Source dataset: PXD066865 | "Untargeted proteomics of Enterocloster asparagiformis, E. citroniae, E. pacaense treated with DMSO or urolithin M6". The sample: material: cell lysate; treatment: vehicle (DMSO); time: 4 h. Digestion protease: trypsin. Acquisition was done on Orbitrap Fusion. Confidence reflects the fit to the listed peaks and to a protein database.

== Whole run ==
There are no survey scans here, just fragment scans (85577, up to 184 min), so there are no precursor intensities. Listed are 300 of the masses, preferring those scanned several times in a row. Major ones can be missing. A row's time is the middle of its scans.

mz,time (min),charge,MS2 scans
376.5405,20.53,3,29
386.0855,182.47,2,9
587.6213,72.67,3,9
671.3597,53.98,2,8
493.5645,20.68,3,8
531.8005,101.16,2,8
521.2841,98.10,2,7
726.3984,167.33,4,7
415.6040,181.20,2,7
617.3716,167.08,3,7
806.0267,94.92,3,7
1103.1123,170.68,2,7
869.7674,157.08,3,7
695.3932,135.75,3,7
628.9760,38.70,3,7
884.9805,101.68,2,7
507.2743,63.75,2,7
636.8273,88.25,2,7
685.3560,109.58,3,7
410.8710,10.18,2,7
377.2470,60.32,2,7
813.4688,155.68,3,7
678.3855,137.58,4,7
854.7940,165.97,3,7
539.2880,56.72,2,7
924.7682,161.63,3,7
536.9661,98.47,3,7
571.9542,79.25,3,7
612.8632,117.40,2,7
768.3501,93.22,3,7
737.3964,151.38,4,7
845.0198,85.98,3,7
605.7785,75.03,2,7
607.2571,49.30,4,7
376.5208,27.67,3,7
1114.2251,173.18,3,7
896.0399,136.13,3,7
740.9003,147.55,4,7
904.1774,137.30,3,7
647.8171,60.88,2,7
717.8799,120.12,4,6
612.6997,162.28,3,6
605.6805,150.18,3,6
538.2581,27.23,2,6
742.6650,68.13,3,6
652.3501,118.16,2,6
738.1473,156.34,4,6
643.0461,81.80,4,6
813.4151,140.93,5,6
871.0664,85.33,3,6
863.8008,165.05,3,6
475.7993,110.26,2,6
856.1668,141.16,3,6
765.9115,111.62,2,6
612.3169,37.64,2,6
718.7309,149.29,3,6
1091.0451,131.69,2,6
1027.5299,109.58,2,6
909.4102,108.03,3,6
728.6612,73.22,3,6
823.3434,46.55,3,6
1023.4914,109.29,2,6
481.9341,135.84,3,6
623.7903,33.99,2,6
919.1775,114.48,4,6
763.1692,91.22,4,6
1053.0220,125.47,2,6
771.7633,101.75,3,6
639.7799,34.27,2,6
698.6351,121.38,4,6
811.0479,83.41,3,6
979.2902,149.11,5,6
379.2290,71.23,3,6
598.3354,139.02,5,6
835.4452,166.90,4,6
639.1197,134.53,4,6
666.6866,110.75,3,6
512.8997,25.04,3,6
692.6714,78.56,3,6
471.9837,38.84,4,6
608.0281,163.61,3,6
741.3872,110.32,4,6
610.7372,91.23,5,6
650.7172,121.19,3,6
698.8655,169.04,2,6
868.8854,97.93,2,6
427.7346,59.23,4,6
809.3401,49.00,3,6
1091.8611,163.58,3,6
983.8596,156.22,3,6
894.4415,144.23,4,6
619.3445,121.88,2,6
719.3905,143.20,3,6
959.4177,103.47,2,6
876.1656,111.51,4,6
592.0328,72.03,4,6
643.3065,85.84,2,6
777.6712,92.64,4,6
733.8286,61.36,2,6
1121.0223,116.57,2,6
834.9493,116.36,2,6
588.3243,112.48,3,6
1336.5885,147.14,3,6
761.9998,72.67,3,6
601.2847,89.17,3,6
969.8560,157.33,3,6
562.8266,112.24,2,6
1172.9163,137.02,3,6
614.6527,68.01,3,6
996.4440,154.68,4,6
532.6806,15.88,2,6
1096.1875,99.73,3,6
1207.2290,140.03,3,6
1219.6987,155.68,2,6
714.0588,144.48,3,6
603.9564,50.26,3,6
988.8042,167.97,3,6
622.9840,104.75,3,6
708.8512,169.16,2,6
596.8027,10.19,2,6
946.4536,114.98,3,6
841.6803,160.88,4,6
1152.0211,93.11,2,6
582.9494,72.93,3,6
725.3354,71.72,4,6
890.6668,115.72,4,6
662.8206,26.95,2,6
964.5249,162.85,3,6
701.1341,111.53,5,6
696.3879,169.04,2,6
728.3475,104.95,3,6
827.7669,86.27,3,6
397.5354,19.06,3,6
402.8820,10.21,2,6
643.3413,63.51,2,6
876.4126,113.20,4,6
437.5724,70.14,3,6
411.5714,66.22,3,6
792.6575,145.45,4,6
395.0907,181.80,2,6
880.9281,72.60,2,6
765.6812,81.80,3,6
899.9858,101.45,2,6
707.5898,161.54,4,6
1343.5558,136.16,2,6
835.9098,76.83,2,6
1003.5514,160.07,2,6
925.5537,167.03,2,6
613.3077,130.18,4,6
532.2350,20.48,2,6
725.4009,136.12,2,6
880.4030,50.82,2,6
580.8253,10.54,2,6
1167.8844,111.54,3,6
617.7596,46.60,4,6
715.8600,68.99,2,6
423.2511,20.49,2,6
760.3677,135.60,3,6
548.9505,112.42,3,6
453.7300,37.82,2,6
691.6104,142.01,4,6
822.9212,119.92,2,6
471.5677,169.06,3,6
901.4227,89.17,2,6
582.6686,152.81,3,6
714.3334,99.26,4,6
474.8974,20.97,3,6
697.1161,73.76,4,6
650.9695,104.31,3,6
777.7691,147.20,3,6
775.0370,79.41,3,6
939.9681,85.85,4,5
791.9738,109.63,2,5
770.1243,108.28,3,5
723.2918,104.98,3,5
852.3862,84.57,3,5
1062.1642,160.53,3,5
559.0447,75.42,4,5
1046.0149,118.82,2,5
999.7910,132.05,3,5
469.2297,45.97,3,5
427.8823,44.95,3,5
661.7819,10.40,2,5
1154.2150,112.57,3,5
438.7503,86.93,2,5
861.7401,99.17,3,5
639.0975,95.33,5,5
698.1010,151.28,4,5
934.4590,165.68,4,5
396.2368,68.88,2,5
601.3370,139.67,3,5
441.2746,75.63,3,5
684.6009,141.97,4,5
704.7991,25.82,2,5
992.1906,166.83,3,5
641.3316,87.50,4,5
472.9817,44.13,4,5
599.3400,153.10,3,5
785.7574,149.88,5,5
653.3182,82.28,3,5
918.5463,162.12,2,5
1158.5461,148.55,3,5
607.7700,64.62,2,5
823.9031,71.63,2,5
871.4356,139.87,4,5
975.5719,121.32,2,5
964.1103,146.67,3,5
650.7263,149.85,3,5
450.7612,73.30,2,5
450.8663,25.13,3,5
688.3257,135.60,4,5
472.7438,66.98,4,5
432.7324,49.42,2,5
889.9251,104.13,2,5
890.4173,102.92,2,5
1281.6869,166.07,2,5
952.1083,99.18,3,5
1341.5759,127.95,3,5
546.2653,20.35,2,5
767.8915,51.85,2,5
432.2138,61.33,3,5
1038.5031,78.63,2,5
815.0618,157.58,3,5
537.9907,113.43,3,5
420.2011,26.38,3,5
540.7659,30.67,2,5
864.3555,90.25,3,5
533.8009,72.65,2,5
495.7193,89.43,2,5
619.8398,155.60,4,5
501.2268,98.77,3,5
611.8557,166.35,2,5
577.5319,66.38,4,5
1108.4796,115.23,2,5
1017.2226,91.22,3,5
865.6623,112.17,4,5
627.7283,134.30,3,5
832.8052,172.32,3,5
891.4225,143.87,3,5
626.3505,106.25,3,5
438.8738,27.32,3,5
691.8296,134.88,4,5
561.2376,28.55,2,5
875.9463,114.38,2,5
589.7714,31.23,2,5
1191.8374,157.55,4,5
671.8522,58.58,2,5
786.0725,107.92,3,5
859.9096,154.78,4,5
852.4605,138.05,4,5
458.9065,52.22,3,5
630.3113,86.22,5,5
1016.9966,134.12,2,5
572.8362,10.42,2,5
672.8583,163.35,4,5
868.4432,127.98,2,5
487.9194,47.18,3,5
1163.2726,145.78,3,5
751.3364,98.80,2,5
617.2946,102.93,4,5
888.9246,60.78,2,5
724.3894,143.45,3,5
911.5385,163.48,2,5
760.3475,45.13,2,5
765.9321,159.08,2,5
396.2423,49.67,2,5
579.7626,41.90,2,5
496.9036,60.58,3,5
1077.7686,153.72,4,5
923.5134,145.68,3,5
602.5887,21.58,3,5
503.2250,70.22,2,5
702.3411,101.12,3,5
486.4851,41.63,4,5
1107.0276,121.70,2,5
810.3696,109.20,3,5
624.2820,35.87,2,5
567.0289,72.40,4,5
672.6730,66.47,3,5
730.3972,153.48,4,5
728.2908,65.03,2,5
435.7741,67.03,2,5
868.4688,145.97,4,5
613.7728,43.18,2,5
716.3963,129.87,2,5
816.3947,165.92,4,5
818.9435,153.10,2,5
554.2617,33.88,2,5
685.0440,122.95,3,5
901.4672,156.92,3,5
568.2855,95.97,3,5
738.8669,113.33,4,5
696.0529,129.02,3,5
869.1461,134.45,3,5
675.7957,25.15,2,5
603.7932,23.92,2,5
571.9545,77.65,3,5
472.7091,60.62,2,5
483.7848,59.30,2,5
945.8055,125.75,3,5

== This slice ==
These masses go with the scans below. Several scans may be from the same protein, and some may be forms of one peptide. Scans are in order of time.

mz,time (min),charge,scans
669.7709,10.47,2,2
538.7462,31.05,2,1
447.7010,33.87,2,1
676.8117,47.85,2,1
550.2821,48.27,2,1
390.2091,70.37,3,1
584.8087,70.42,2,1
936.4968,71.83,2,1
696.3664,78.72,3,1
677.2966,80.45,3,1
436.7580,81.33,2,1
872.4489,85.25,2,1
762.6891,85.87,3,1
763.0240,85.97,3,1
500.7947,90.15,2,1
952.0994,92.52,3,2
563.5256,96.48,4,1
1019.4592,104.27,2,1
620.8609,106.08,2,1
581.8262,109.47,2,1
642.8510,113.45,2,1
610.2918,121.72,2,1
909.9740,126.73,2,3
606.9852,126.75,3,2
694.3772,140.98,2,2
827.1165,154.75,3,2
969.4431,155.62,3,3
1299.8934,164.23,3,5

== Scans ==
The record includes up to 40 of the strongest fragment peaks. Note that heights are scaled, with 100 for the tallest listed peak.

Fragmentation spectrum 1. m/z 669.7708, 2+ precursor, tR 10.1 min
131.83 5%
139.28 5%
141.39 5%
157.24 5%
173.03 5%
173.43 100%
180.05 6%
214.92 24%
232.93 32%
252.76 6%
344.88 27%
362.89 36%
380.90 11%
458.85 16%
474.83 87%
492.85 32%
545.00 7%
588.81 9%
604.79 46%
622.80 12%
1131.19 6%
Top candidate: no reliable match

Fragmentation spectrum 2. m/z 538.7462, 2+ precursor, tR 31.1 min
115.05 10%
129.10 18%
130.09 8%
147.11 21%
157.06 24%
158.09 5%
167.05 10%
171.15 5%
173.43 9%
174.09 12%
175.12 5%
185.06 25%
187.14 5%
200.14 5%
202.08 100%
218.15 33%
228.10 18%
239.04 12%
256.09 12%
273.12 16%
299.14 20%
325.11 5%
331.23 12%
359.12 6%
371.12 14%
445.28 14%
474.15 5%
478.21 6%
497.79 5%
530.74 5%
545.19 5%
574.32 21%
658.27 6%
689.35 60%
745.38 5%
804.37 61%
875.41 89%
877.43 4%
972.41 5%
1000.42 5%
Top candidate: SNADDENIAK
How sure: 99%
Alternative assignments: none close
From: D-3-phosphoglycerate dehydrogenase (pdxB, C0CZM8, [Clostridium] asparagiforme)
Annotation: b2 (202.08), y8 (875.41), y7 (804.37), y6 (689.35), y2 (218.15), b2-NH3 (185.06), y1 (147.11), y5 (574.32), y1-H2O (129.10), b3 (273.12), y4 (445.28), b4-NH3 (371.12), b3-NH3 (256.09), y3 (331.23), a2 (174.09), y1-NH3 (130.09), DEN internal (359.12), y2-H2O (200.14), DDEN internal (474.15)

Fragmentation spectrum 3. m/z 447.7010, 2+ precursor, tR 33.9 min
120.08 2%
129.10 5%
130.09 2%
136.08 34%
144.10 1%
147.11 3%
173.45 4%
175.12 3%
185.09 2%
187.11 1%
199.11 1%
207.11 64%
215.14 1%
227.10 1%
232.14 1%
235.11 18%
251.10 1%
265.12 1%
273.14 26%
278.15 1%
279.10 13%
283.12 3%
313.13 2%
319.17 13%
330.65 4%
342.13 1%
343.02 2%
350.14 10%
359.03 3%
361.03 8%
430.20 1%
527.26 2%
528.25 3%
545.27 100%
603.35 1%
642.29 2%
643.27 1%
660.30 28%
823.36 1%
Top candidate: AYDPESGR
How sure: 99%
Alternative assignments: none close
From: Aldose 1-epimerase (CLOSTASPAR_02670, C0D088, [Clostridium] asparagiforme)
Annotation: y5 (545.27), a2 (207.11), Y immonium (136.08), y6 (660.30), y5++ (273.14), b2 (235.11), YD internal (279.10), y3 (319.17), b3 (350.14), y6++ (330.65), y1 (175.12), y5-NH3 (528.25), y5-H2O (527.26), y6-H2O (642.29), YD-CO internal (251.10), PE internal (227.10), DPE internal (342.13), PE-CO internal (199.11), y2 (232.14), y4-H2O (430.20), y6-NH3 (643.27), y7 (823.36)

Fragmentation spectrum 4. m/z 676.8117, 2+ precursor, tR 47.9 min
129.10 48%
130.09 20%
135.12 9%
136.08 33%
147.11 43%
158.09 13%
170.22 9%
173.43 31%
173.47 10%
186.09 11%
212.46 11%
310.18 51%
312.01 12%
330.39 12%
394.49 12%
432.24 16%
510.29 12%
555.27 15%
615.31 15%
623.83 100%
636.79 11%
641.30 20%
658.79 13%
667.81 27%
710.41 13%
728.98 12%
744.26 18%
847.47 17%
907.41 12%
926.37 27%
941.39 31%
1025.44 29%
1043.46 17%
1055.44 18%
Top candidate: AGDTC[+58.0055]HTVTVYK
How sure: 90%
Alternative assignments: none close
From: Aldose 1-epimerase (CLOSTASPAR_02670, C0D088, [Clostridium] asparagiforme)
Annotation: y2 (310.18), y1-H2O (129.10), y1 (147.11), Y immonium (136.08), b10-H2O (1025.44), b9-H2O (926.37), parent-H2O++ (667.81), y11++ (641.30), y1-NH3 (130.09), b7 (744.26), y7 (847.47), b10 (1043.46), y9++ (555.27), y6 (710.41), y4 (510.29)

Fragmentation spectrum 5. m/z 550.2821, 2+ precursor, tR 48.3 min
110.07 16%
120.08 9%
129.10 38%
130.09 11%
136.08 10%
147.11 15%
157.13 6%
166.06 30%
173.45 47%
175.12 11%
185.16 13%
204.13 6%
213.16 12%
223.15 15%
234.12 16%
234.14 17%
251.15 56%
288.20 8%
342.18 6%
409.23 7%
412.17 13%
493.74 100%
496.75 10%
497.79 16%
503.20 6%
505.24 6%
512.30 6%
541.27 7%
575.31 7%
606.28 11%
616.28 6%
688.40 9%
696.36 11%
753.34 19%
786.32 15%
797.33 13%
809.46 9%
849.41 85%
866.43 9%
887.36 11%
Top candidate: IHC[+58.0055]LNNISK
How sure: 90%
Alternative assignments: none close
From: D-3-phosphoglycerate dehydrogenase (pdxB, C0CZM8, [Clostridium] asparagiforme)
Annotation: y8++ (493.74), y7 (849.41), b2 (251.15), y1-H2O (129.10), b6 (753.34), y2 (234.14), H immonium (110.07), y1 (147.11), a2 (223.15), b3 (412.17), y1-NH3 (130.09), y6 (688.40), b7 (866.43), parent-H2O++ (541.27), y5 (575.31), LNN internal (342.18), C[+58.0055]LNN internal (503.20)

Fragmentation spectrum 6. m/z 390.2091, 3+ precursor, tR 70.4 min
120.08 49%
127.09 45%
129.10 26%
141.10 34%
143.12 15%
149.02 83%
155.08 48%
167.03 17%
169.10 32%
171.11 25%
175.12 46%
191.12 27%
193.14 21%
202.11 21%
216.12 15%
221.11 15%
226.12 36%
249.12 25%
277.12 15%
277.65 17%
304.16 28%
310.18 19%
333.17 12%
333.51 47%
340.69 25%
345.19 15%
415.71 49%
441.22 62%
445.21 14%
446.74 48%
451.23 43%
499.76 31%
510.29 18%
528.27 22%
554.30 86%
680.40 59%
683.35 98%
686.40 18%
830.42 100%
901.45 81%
Top candidate: IGPAFELHER
How sure: 99%
Alternative assignments: none close
From: Diaminopimelate epimerase (dapF, A0AA41K3Z4, Enterocloster citroniae)
Annotation: y6 (830.42), y5 (683.35), y4 (554.30), y7 (901.45), y3 (441.22), F immonium (120.08), y6++ (415.71), GP internal (155.08), y8+++ (333.51), y1 (175.12), GP-CO internal (127.09), y7++ (451.23), GPA internal (226.12), PA-CO internal (141.10), PA internal (169.10), y8++ (499.76), y2 (304.16), b2 (171.11), FE-CO internal (249.12), y9++ (528.27), y4++ (277.65), y3++ (221.11), FE internal (277.12), a2 (143.12), PAFE internal (445.21), y5-H2O++ (333.17)

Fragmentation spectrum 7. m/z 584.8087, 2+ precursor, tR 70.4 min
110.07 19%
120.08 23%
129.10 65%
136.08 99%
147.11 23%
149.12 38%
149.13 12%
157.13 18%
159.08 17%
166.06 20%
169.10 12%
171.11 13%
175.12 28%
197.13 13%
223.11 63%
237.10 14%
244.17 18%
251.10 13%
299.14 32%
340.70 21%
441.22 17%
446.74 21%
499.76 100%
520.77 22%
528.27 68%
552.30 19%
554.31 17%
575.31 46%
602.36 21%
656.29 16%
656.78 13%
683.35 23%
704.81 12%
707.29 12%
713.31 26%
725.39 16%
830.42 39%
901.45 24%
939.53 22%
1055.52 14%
Same neutral mass as scan 6, in a different charge state and at about the same time. Recurring here: scan 6's y1, y3, y4, y5, y6, y7, y8++ and y9++.
Top candidate: IGPAFELHER
How sure: 99%
Alternative assignments: none close
From: Diaminopimelate epimerase (dapF, A0AA41K3Z4, Enterocloster citroniae)
Annotation: y8++ (499.76), y9++ (528.27), y6 (830.42), y1 (175.12), y7 (901.45), F immonium (120.08), y5 (683.35), H immonium (110.07), y4 (554.31), y3 (441.22), y9 (1055.52), b2 (171.11)

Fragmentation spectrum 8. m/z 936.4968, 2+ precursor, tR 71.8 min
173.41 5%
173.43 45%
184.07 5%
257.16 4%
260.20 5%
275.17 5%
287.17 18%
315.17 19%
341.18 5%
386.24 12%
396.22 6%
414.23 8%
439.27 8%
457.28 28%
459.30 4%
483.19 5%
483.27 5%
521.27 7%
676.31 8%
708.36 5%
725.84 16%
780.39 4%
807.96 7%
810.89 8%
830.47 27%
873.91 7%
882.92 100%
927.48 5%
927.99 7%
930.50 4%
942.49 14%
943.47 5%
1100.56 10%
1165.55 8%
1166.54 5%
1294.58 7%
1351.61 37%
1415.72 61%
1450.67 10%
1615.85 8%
Top candidate: KQTVPFAGTPEQEAQLK
How sure: 90%
Alternative assignments: none close
From: Respiratory-chain NADH dehydrogenase 24 Kd subunit (CLOSTASPAR_04866, C0D6G9, [Clostridium] asparagiforme)
Annotation: y13 (1415.72), b4 (457.28), y8 (942.49), y10 (1100.56), b4-H2O (439.27), parent-H2O++ (927.48), y13++ (708.36), b3-NH3 (341.18), y2 (260.20), b9 (930.50), y4 (459.30), b2 (257.16)

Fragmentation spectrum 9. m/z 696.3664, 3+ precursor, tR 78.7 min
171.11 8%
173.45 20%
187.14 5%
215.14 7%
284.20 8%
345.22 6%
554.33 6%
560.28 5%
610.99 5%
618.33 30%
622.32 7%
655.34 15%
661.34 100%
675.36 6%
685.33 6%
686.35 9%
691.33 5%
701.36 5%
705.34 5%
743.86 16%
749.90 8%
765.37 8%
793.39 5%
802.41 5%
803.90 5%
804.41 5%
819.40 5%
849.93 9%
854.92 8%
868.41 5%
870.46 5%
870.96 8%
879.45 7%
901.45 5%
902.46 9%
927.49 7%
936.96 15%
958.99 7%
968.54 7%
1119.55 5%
Top candidate: AVIAELKDQPGSLM[+15.9949]PVM[+15.9949]QK
How sure: 90%
Alternative assignments: none close
From: Respiratory-chain NADH dehydrogenase 24 Kd subunit (CLOSTASPAR_04866, C0D6G9, [Clostridium] asparagiforme)
Annotation: y5 (618.33), y16++ (902.46), y6 (765.37), b2 (171.11), b3 (284.20), b9 (968.54), y17++ (958.99), y5-CH4SO (554.33), y14++ (802.41), y10 (1119.55), y10++ (560.28), y6-CH4SO (701.36)

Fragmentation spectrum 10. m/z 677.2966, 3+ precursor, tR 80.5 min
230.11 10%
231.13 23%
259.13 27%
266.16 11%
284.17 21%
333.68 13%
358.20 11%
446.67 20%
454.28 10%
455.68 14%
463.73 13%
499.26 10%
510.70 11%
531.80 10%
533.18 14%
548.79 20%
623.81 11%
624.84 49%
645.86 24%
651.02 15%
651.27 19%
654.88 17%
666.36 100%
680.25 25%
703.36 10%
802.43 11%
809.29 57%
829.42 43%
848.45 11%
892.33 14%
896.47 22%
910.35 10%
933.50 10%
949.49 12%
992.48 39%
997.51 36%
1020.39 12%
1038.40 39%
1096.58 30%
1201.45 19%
Top candidate: HAYC[+58.0055]FETQYYPDAVHK
How sure: 90%
Alternative assignments: none close
From: Aldose 1-epimerase (CLOSTASPAR_02670, C0D088, [Clostridium] asparagiforme)
Annotation: y6 (666.36), b6 (809.29), y7 (829.42), y8 (992.48), b8 (1038.40), b5 (680.25), y2 (284.17), b7-H2O++ (446.67), b9 (1201.45), b7-H2O (892.33), b7++ (455.68), b4 (533.18), y6++ (333.68), b8-H2O (1020.39), b8-H2O++ (510.70), y2-H2O (266.16), b7 (910.35), y4 (454.28), TQ internal (230.11)

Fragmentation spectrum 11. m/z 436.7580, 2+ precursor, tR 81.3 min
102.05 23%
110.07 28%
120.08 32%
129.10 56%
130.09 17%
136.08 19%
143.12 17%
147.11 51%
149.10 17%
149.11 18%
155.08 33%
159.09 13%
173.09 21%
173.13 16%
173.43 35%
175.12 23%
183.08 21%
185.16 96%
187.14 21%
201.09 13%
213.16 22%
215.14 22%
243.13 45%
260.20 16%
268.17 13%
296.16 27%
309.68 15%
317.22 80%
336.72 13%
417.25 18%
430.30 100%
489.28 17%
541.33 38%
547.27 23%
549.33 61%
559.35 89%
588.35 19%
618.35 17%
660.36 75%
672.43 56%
Top candidate: EALELGLK
How sure: 98%
Alternative assignments: none close
From: Phosphoglucomutase (CLOSTASPAR_01036, C0CVN3, [Clostridium] asparagiforme)
Annotation: y4 (430.30), y5 (559.35), y3 (317.22), y1-H2O (129.10), y6 (672.43), y1 (147.11), LE internal (243.13), y5-H2O (541.33), b3-H2O (296.16), a1 (102.05), LE-CO internal (215.14), b2-H2O (183.08), a2 (173.09), y1-NH3 (130.09), y2 (260.20), y6++ (336.72), b2 (201.09)

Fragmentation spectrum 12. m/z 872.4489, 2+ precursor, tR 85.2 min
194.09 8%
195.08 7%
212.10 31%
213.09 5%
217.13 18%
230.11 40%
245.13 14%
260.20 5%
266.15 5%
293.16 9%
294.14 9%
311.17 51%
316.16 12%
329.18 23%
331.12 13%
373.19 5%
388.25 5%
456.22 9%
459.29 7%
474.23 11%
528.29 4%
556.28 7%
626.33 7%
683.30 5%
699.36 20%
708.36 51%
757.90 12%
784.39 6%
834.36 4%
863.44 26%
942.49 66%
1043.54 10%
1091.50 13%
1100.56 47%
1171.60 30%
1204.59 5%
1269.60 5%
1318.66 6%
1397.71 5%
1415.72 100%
Relative to scan 8, the neutral mass is about 128.10 Da lighter. Shared peaks include that scan's y2, y4, y8, y10, y13 and y13++. Shifted by that mass: scan 8's b4 to 329.18 (b3 here).
Top candidate: QTVPFAGTPEQEAQLK
How sure: 99%
Alternative assignments: none close
From: Respiratory-chain NADH dehydrogenase 24 Kd subunit (CLOSTASPAR_04866, C0D6G9, [Clostridium] asparagiforme)
Annotation: y13 (1415.72), y8 (942.49), y13++ (708.36), b3-H2O (311.17), y10 (1100.56), b2 (230.11), b2-H2O (212.10), y11 (1171.60), parent-H2O++ (863.44), b3 (329.18), PF-CO internal (217.13), PF internal (245.13), PFA internal (316.16), y14++ (757.90), PFAGT internal (474.23), y9 (1043.54), b5-NH3 (556.28), y4 (459.29), b6-H2O (626.33), y12 (1318.66), b8-H2O (784.39), y2 (260.20), PFAG internal (373.19), PEQEAQ internal (683.30), y13-H2O (1397.71), b2-NH3 (213.09), y3 (388.25)

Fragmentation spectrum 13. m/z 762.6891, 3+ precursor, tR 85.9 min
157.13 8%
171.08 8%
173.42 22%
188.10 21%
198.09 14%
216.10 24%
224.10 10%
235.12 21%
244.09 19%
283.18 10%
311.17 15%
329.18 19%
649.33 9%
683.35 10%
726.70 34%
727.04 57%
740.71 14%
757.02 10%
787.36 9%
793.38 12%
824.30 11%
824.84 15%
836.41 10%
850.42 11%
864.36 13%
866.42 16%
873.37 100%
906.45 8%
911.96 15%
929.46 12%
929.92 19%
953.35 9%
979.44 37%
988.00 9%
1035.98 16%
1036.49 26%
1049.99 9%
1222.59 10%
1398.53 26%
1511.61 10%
Top candidate: NTIVIPHLGASTEESEDNC[+58.0055]AK
How sure: 90%
Alternative assignments: none close
From: D-3-phosphoglycerate dehydrogenase (pdxB, C0CZM8, [Clostridium] asparagiforme)
Annotation: y16++ (873.37), y18++ (979.44), y19++ isotope (1036.49), y13 (1398.53), b2 (216.10), a2 (188.10), PH internal (235.12), b3 (329.18), y19++ (1035.98), b3-H2O (311.17), y15++ (824.84), b2-H2O (198.09), y16-H2O++ (864.36), y7 (824.30), y14 (1511.61), parent-NH3+++ (757.02), y8 (953.35)

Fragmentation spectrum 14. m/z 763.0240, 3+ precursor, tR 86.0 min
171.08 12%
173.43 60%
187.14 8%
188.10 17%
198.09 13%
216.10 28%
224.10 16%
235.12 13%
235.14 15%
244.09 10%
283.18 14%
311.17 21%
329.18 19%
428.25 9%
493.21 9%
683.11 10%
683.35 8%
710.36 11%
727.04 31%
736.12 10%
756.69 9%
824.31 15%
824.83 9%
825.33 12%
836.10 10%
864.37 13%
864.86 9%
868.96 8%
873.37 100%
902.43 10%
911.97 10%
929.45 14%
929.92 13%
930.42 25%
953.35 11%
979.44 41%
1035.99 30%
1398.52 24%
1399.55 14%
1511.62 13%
Top candidate: NTIVIPHLGASTEESEDNC[+58.0055]AK as its M+1 isotope
How sure: 90%
Alternative assignments: none close
From: D-3-phosphoglycerate dehydrogenase (pdxB, C0CZM8, [Clostridium] asparagiforme)
Annotation: y16++ (873.37), y18++ (979.44), y19++ (1035.99), b2 (216.10), y17++ isotope (930.42), y13 (1398.52), b3-H2O (311.17), b3 (329.18), a2 (188.10), y7 (824.31), y17++ (929.92), PH internal (235.12), y14 (1511.62), b2-H2O (198.09), y16-H2O++ (864.37), y15++ isotope (825.33), y8 (953.35), y4 (493.21), y16-NH3++ (864.86), b4 (428.25), parent-H2O+++ (756.69), y15++ (824.83)

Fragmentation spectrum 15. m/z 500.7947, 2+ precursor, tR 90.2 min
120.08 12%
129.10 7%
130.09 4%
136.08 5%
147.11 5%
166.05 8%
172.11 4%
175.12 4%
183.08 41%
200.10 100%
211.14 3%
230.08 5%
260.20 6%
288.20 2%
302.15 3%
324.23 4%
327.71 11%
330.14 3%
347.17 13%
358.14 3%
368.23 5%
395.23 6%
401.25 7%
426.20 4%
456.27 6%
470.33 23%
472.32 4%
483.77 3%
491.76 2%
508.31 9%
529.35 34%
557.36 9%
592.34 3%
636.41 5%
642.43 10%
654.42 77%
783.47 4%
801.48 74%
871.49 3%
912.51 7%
Top candidate: AQFPSPLLK
How sure: 95%
Alternative assignments: none close
From: Aldose 1-epimerase (CLOSTASPAR_02670, C0D088, [Clostridium] asparagiforme)
Annotation: b2 (200.10), y6 (654.42), y7 (801.48), b2-NH3 (183.08), y4 (470.33), b3 (347.17), F immonium (120.08), y6++ (327.71), y5 (557.36), PSPLL internal (508.31), y1-H2O (129.10), y7++ (401.25), y8-NH3 (912.51), PSPL internal (395.23), y8-H2O++ (456.27), y2 (260.20), y1 (147.11), y6-H2O (636.41), y1-NH3 (130.09), y7-H2O (783.47), PLL internal (324.23), a2 (172.11), PL internal (211.14), b3-NH3 (330.14)

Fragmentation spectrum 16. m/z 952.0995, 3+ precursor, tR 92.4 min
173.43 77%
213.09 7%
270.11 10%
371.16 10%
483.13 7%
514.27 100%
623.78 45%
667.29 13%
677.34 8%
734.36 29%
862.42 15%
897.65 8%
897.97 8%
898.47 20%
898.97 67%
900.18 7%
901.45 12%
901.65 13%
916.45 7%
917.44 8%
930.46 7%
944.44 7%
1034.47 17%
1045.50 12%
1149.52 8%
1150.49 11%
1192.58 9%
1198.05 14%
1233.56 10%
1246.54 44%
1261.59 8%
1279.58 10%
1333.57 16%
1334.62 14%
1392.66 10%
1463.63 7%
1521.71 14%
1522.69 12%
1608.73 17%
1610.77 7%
Top candidate: ASETAGGSRLDFSLESPDGDQGYPGNAR
How sure: 99%
Alternative assignments: none close
From: Aldose 1-epimerase (CLOSTASPAR_02670, C0D088, [Clostridium] asparagiforme)
Annotation: y5 (514.27), y12++ (623.78), y12 (1246.54), y7 (734.36), y10 (1034.47), b16 (1608.73), y13 (1333.57), y8 (862.42), y23++ (1198.05), b15 (1521.71), y13++ (667.29), b11 (1045.50), b4-H2O (371.16), y24++ (1233.56), b14 (1392.66), b13 (1279.58), b3-H2O (270.11), b12 (1192.58), b13-H2O (1261.59), y6 (677.34), PD internal (213.09), b10 (930.46)

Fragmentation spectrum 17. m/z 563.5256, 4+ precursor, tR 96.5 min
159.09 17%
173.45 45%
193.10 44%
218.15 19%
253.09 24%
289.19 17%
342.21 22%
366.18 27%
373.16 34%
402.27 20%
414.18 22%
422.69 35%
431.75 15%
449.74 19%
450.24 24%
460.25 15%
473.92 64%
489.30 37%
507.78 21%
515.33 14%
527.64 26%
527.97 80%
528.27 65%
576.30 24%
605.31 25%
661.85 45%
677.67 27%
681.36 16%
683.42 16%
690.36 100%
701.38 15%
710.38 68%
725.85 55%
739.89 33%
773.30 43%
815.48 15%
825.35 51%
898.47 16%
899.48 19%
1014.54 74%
Top candidate: GYDHNWVLDHPEGELSLAAK
How sure: 99%
Alternative assignments: none close
From: Aldose 1-epimerase (CLOSTASPAR_02670, C0D088, [Clostridium] asparagiforme)
Annotation: y13++ (690.36), y10 (1014.54), b14++ (825.35), a2 (193.10), b6 (773.30), y5 (489.30), y14++ (739.89), LDH internal (366.18), y18+++ (677.67), y9-H2O++ (450.24), DH internal (253.09), y11++ (576.30), y10++ (507.78), y4 (402.27), y2 (218.15), y9-H2O (899.48), W immonium (159.09), y3 (289.19), y13-H2O++ (681.36)

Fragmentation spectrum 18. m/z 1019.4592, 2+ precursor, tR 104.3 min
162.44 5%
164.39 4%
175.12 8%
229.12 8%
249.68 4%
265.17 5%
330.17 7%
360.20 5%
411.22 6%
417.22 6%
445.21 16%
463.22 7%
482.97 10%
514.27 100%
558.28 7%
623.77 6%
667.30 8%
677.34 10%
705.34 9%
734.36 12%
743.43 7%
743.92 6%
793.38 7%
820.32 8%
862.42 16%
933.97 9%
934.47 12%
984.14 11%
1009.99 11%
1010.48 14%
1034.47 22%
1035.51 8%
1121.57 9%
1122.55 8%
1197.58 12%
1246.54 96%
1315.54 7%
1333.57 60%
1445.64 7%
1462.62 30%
Compared with scan 16, this peptide measures about 816.37 Da lighter. The peaks in common include that scan's y6, y7, y8, y10, y12, y12++, y13 and y13++. Shifted by that mass: that scan's b11 to 229.12 (b2 here), b15 to 705.34 (b6 here).
Top candidate: LDFSLESPDGDQGYPGNAR
How sure: 99%
Alternative assignments: none close
From: Aldose 1-epimerase (CLOSTASPAR_02670, C0D088, [Clostridium] asparagiforme)
Annotation: y5 (514.27), y12 (1246.54), y13 (1333.57), y14 (1462.62), y10 (1034.47), y8 (862.42), b4-H2O (445.21), y7 (734.36), y6 (677.34), b6 (705.34), y13++ (667.30), y1 (175.12), b2 (229.12), SLE internal (330.17), b4 (463.22), b5-H2O (558.28), y13-H2O (1315.54), y4 (417.22), y12++ (623.77), y3 (360.20)

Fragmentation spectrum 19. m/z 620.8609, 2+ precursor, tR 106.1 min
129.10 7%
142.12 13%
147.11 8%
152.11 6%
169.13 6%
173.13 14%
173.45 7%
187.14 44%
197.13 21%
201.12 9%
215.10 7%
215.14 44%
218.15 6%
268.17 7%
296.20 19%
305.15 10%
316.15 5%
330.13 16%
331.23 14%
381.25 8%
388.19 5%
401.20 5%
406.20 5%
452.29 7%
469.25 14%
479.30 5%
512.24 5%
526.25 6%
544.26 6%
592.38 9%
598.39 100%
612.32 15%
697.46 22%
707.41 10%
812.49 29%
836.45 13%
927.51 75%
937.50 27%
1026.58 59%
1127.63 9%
Top candidate: LTVDDVPGILAK
How sure: 99%
Alternative assignments: none close
From: Respiratory-chain NADH dehydrogenase 24 Kd subunit (CLOSTASPAR_04866, C0D6G9, [Clostridium] asparagiforme)
Annotation: y6 (598.39), y9 (927.51), y10 (1026.58), a2 (187.14), b2 (215.14), y8 (812.49), y7 (697.46), b2-H2O (197.13), b3-H2O (296.20), VDD internal (330.13), y3 (331.23), y11 (1127.63), y2-NH3 (201.12), PGIL internal (381.25), y1 (147.11), y1-H2O (129.10), PGI internal (268.17), PGILA internal (452.29), VD internal (215.10), b5-H2O (526.25), b5 (544.26), y2 (218.15), TVD internal (316.15)

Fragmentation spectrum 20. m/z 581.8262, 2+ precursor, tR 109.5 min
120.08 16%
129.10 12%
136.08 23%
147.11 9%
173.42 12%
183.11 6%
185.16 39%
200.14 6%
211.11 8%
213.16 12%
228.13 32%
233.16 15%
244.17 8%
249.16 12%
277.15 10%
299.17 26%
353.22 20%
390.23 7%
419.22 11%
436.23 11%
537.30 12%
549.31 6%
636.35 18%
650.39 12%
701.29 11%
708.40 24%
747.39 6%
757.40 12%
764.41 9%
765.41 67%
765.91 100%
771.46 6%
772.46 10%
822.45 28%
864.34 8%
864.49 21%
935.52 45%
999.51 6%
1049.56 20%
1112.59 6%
Top candidate: INAVDIFSGVK
How sure: 99%
Alternative assignments: none close
From: Phosphoglucomutase (CLOSTASPAR_01036, C0CVN3, [Clostridium] asparagiforme)
Annotation: y7 (765.41), y9 (935.52), b2 (228.13), b3 (299.17), y8 (864.49), y10 (1049.56), F immonium (120.08), y5 (537.30), y1-H2O (129.10), y6 (650.39), y1 (147.11), b2-NH3 (211.11), y4 (390.23), b10-NH3 (999.51), a2 (200.14)

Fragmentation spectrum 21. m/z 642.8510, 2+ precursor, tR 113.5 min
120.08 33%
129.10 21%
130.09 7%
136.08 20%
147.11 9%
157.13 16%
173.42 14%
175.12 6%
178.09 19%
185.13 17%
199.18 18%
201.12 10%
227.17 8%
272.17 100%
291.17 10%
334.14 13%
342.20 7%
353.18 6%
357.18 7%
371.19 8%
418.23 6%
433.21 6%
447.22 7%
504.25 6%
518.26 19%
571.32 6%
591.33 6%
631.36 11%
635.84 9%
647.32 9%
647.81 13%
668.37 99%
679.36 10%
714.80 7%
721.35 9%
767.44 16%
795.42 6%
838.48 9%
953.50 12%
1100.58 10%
Top candidate: ALFDAVPLADPR
How sure: 99%
Alternative assignments: none close
From: ATP-binding cassette domain-containing protein (GPL26_23805, A0A3E2VCM3, Enterocloster citroniae)
Annotation: y2 (272.17), y6 (668.37), F immonium (120.08), b5 (518.26), b2 (185.13), a2 (157.13), y7 (767.44), FDA internal (334.14), y9 (953.50), y10 (1100.58), y8 (838.48), b4 (447.22), y1 (175.12), y5 (571.32)

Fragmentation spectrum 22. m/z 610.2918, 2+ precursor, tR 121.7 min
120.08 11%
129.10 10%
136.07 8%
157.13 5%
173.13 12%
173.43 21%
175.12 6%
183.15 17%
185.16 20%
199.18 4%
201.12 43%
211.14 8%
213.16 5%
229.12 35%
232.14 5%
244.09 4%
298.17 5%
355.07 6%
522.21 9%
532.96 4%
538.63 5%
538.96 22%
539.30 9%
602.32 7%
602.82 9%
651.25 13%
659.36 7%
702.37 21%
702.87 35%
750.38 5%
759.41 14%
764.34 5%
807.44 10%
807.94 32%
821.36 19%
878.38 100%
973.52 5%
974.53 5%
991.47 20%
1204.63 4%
Top candidate: DLIGGIEWC[+58.0055]R
How sure: 90%
Alternative assignments: none close
From: D-3-phosphoglycerate dehydrogenase (pdxB, C0CZM8, [Clostridium] asparagiforme)
Annotation: y7 (878.38), a2 (201.12), b2 (229.12), y8 (991.47), y6 (821.36), y4 (651.25), y3 (522.21), y1 (175.12), y5 (764.34)

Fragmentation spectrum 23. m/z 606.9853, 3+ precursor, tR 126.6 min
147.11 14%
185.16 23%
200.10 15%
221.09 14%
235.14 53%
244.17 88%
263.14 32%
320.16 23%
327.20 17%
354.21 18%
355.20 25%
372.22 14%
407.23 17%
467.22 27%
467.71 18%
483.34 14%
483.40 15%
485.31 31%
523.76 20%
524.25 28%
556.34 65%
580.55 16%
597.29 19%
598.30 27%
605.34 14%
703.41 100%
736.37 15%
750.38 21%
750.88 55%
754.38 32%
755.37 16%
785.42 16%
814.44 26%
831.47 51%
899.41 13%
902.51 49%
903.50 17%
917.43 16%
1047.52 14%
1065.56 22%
Top candidate: VYGVSTFYAQFALQPK
How sure: 99%
Alternative assignments: none close
From: Respiratory-chain NADH dehydrogenase 24 Kd subunit (CLOSTASPAR_04866, C0D6G9, [Clostridium] asparagiforme)
Annotation: y6 (703.41), y2 (244.17), y5 (556.34), a2 (235.14), y7 (831.47), y8 (902.51), b7 (754.38), b2 (263.14), y4 (485.31), y7-NH3 (814.44), y3-NH3 (355.20), b3 (320.16), y9 (1065.56), y3-H2O (354.21), b8 (917.43), b7-H2O (736.37), AQ internal (200.10), y1 (147.11), y3 (372.22)

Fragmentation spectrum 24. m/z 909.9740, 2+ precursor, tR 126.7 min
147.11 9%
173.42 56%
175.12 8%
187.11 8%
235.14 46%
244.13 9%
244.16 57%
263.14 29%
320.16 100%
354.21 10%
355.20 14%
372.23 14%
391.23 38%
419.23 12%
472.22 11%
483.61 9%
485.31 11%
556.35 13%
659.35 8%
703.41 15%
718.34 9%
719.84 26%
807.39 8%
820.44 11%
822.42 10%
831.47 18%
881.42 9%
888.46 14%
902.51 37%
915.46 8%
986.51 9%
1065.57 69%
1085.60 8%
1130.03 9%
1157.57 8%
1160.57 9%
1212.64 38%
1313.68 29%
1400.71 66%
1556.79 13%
The same neutral mass as scan 23, in a different charge state and at about the same time. The peaks in common include scan 23's y2, y3, y4, y5, y6, y7, y8 and y9.
Top candidate: VYGVSTFYAQFALQPK
How sure: 99%
Alternative assignments: none close
From: Respiratory-chain NADH dehydrogenase 24 Kd subunit (CLOSTASPAR_04866, C0D6G9, [Clostridium] asparagiforme)
Annotation: b3 (320.16), y9 (1065.57), y12 (1400.71), y2 (244.16), a2 (235.14), y10 (1212.64), a4 (391.23), y8 (902.51), b2 (263.14), y11 (1313.68), y7 (831.47), y6 (703.41), y3 (372.23), y3-NH3 (355.20), y5 (556.35), y14 (1556.79), b4 (419.23), y4 (485.31), y3-H2O (354.21), y1 (147.11), GVS internal (244.13), VS internal (187.11)

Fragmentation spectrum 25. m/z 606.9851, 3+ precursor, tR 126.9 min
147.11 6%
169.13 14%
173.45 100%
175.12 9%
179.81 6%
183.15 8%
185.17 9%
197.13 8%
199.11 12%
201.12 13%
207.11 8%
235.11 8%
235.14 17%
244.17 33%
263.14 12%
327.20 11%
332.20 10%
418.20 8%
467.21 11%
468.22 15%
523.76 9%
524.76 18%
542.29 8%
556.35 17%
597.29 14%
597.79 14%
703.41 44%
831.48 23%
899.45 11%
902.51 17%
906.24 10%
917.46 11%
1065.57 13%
Same neutral mass as scan 24, in a different charge state and at about the same time. Recurring here: scan 24's b2, y1, y2, y5, y6, y7, y8 and y9.
Top candidate: VYGVSTFYAQFALQPK
How sure: 99%
Alternative assignments: none close
From: Respiratory-chain NADH dehydrogenase 24 Kd subunit (CLOSTASPAR_04866, C0D6G9, [Clostridium] asparagiforme)
Annotation: y6 (703.41), y2 (244.17), y7 (831.48), a2 (235.14), y5 (556.35), y8 (902.51), y9 (1065.57), b2 (263.14), b8 (917.46), FAL internal (332.20), y1 (147.11)

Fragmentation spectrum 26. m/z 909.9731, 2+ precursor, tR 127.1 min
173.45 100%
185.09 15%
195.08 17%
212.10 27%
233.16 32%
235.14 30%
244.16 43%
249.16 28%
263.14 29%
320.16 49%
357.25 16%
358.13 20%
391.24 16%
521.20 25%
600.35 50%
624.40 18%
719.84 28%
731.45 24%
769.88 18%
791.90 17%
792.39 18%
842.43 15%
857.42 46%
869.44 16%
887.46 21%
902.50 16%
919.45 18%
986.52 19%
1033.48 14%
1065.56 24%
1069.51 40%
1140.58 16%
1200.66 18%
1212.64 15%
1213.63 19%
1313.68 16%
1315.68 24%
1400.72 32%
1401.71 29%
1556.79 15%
Same precursor as scan 24 and at about the same time. Recurring here: that scan's b3, y2, y8, y9, y10, y11, y12 and y14.
Top candidate: VYGVSTFYAQFALQPK
How sure: 98%
Alternative assignments: none close
From: Respiratory-chain NADH dehydrogenase 24 Kd subunit (CLOSTASPAR_04866, C0D6G9, [Clostridium] asparagiforme)
Annotation: b3 (320.16), y2 (244.16), y12 (1400.72), a2 (235.14), b2 (263.14), y9 (1065.56), y11 (1313.68), y8 (902.50), y10 (1212.64), y14 (1556.79)

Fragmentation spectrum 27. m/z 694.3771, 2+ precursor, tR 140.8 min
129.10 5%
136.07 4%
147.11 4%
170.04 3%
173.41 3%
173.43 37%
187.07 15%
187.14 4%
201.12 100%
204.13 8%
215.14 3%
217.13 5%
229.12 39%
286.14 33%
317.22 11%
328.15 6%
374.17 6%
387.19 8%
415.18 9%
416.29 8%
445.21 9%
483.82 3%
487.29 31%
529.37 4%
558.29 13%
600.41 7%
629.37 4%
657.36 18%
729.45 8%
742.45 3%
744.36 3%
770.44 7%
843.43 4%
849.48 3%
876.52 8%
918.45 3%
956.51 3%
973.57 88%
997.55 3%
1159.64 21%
Top candidate: DIGEPFEALVLGK
How sure: 99%
Alternative assignments: none close
From: Aldose 1-epimerase (CLOSTASPAR_02670, C0D088, [Clostridium] asparagiforme)
Annotation: a2 (201.12), y9 (973.57), b2 (229.12), b3 (286.14), y9++ (487.29), y11 (1159.64), PFEALV internal (657.36), GE internal (187.07), PFEAL internal (558.29), y3 (317.22), b4 (415.18), PFEA internal (445.21), y2 (204.13), a4 (387.19), y7 (729.45), y4 (416.29), y8 (876.52), y6 (600.41), EPF internal (374.17), y1-H2O (129.10), y5 (529.37), y1 (147.11)

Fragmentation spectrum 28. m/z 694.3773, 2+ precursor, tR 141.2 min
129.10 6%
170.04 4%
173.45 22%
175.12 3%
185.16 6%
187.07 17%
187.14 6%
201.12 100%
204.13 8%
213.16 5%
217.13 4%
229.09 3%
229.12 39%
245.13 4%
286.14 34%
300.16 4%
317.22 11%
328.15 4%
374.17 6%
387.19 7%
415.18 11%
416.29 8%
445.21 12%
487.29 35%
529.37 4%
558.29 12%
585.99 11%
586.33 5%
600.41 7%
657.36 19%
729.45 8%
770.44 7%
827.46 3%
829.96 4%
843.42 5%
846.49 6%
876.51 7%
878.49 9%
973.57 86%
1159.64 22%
The same precursor as scan 27 and at about the same time. The peaks in common include that scan's y4, y5, y6, y7, y8, y9, y9++ and y11.
Top candidate: DIGEPFEALVLGK
How sure: 99%
Alternative assignments: none close
From: Aldose 1-epimerase (CLOSTASPAR_02670, C0D088, [Clostridium] asparagiforme)
Annotation: a2 (201.12), y9 (973.57), b2 (229.12), y9++ (487.29), b3 (286.14), y11 (1159.64), PFEALV internal (657.36), GE internal (187.07), PFEAL internal (558.29), PFEA internal (445.21), b4 (415.18), y3 (317.22), y2 (204.13), y7 (729.45), y4 (416.29), y6 (600.41), a4 (387.19), y8 (876.51), LV-CO internal (185.16), EPF internal (374.17), y1-H2O (129.10), LV internal (213.16), y5 (529.37), PF-CO internal (217.13), PF internal (245.13), IGE internal (300.16)

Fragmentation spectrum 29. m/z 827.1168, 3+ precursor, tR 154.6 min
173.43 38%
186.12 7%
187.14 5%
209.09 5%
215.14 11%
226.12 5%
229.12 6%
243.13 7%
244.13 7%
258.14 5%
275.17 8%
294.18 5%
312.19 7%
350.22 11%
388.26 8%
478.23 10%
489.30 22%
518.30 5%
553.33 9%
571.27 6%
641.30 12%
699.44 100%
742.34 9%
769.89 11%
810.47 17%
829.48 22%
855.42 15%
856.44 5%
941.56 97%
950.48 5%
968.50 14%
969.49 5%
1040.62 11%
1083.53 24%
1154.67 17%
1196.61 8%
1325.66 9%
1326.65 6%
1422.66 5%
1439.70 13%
Top candidate: DKYAYTLLDLENVLEPITLQK
How sure: 99%
Alternative assignments: none close
From: D-3-phosphoglycerate dehydrogenase (pdxB, C0CZM8, [Clostridium] asparagiforme)
Annotation: y6 (699.44), y8 (941.56), b9 (1083.53), y4 (489.30), y7-H2O (810.47), y10 (1154.67), b7 (855.42), b8 (968.50), b12 (1439.70), b5 (641.30), b13++ (769.89), y6++ (350.22), TL internal (215.14), y9 (1040.62), b4 (478.23), b11 (1325.66), b6 (742.34), PITLQ internal (553.33), y3 (388.26), y2 (275.17), b10 (1196.61), LE internal (243.13), PIT internal (312.19), b2 (244.13), LD internal (229.12), TL-CO internal (187.14), b2-H2O (226.12), y2-NH3 (258.14), PIT-H2O internal (294.18)

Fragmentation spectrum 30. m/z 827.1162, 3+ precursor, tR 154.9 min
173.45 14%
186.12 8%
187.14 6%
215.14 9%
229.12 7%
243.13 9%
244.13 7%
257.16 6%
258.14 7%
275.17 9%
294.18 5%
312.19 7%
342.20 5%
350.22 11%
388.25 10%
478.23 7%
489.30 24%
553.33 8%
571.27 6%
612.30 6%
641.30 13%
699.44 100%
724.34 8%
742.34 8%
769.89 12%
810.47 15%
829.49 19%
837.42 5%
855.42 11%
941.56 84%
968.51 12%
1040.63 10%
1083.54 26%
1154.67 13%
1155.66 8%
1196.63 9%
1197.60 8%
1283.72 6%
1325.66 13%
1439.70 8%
The same precursor as scan 29 and at about the same time. Recurring here: that scan's y2, y3, y4, y6, y6++, y8, y9 and y10.
Top candidate: DKYAYTLLDLENVLEPITLQK
How sure: 99%
Alternative assignments: none close
From: D-3-phosphoglycerate dehydrogenase (pdxB, C0CZM8, [Clostridium] asparagiforme)
Annotation: y6 (699.44), y8 (941.56), b9 (1083.54), y4 (489.30), y7-H2O (810.47), y10 (1154.67), b11 (1325.66), b5 (641.30), b13++ (769.89), b8 (968.51), y6++ (350.22), b7 (855.42), y3 (388.25), y9 (1040.63), b10 (1196.63), LE internal (243.13), y2 (275.17), TL internal (215.14), PITLQ internal (553.33), b12 (1439.70), b6 (742.34), b2 (244.13), LD internal (229.12), PIT internal (312.19), y2-NH3 (258.14), b4 (478.23), TL-CO internal (187.14), y11 (1283.72), y2-H2O (257.16), PIT-H2O internal (294.18), LLD internal (342.20), b7-H2O (837.42)

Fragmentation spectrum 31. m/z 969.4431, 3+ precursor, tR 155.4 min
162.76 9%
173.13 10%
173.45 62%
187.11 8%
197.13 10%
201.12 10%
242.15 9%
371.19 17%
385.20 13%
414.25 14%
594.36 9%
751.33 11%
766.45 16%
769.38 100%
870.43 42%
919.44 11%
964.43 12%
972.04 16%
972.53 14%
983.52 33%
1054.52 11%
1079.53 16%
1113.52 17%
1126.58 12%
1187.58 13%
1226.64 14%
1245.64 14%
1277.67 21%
Top candidate: none found

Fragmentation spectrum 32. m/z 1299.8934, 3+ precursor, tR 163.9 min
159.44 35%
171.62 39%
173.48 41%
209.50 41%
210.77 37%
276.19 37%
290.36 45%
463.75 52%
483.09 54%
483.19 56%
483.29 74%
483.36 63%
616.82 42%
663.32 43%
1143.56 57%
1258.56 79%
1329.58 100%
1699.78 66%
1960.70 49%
Top candidate: no confident match

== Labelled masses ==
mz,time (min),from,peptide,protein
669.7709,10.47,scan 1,unknown,-
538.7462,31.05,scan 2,SNADDENIAK,pdxB
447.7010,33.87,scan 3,AYDPESGR,Aldose 1-epimerase (C0D088)
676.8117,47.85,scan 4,AGDTC[+58.0055]HTVTVYK,Aldose 1-epimerase (C0D088)
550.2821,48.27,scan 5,IHC[+58.0055]LNNISK,pdxB
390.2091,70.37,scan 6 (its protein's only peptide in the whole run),IGPAFELHER,dapF (rests on one peptide)
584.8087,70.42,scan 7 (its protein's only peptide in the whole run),IGPAFELHER,dapF (rests on one peptide)
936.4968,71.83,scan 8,KQTVPFAGTPEQEAQLK,Respiratory-chain NADH dehydrogenase 24 Kd subunit (C0D6G9)
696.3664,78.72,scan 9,AVIAELKDQPGSLM[+15.9949]PVM[+15.9949]QK,Respiratory-chain NADH dehydrogenase 24 Kd subunit (C0D6G9)
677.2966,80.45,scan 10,HAYC[+58.0055]FETQYYPDAVHK,Aldose 1-epimerase (C0D088)
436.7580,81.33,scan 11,EALELGLK,Phosphoglucomutase (C0CVN3)
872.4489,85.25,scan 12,QTVPFAGTPEQEAQLK,Respiratory-chain NADH dehydrogenase 24 Kd subunit (C0D6G9)
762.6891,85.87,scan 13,NTIVIPHLGASTEESEDNC[+58.0055]AK,pdxB
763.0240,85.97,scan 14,NTIVIPHLGASTEESEDNC[+58.0055]AK as its M+1 isotope,pdxB
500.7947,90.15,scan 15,AQFPSPLLK,Aldose 1-epimerase (C0D088)
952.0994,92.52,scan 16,ASETAGGSRLDFSLESPDGDQGYPGNAR,Aldose 1-epimerase (C0D088)
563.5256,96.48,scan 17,GYDHNWVLDHPEGELSLAAK,Aldose 1-epimerase (C0D088)
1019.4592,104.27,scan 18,LDFSLESPDGDQGYPGNAR,Aldose 1-epimerase (C0D088)
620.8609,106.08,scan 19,LTVDDVPGILAK,Respiratory-chain NADH dehydrogenase 24 Kd subunit (C0D6G9)
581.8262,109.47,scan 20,INAVDIFSGVK,Phosphoglucomutase (C0CVN3)
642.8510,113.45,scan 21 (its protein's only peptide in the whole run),ALFDAVPLADPR,ATP-binding cassette domain-containing protein (A0A3E2VCM3) (rests on one peptide)
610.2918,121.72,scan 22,DLIGGIEWC[+58.0055]R,pdxB
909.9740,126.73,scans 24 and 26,VYGVSTFYAQFALQPK,Respiratory-chain NADH dehydrogenase 24 Kd subunit (C0D6G9)
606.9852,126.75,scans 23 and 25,VYGVSTFYAQFALQPK,Respiratory-chain NADH dehydrogenase 24 Kd subunit (C0D6G9)
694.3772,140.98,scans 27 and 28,DIGEPFEALVLGK,Aldose 1-epimerase (C0D088)
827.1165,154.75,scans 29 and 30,DKYAYTLLDLENVLEPITLQK,pdxB
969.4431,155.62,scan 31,unknown,-
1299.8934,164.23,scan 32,unknown,-

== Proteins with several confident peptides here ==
- Scans 2, 5, 13, 14, 22, 29 and 30: 5 peptides of D-3-phosphoglycerate dehydrogenase (pdxB, C0CZM8, [Clostridium] asparagiforme). These scans cover residues 4-12, 100-119, 264-284 and 353-373 of its 387 residues.
- Scans 3, 4, 10, 15, 16, 17, 18, 27 and 28: 8 peptides of Aldose 1-epimerase (CLOSTASPAR_02670, C0D088, [Clostridium] asparagiforme). These scans cover residues 121-148, 237-277 and 312-348 of its 353 residues.
- Scans 8, 9, 12, 19, 23, 24, 25 and 26: 5 peptides of Respiratory-chain NADH dehydrogenase 24 Kd subunit (CLOSTASPAR_04866, C0D6G9, [Clostridium] asparagiforme). These scans cover residues 5-40, 67-82 and 151-162 of its 164 residues.
- Scans 11 and 20: 2 peptides of Phosphoglucomutase (CLOSTASPAR_01036, C0CVN3, [Clostridium] asparagiforme). These scans cover residues 176-186 and 281-288 of its 571 residues.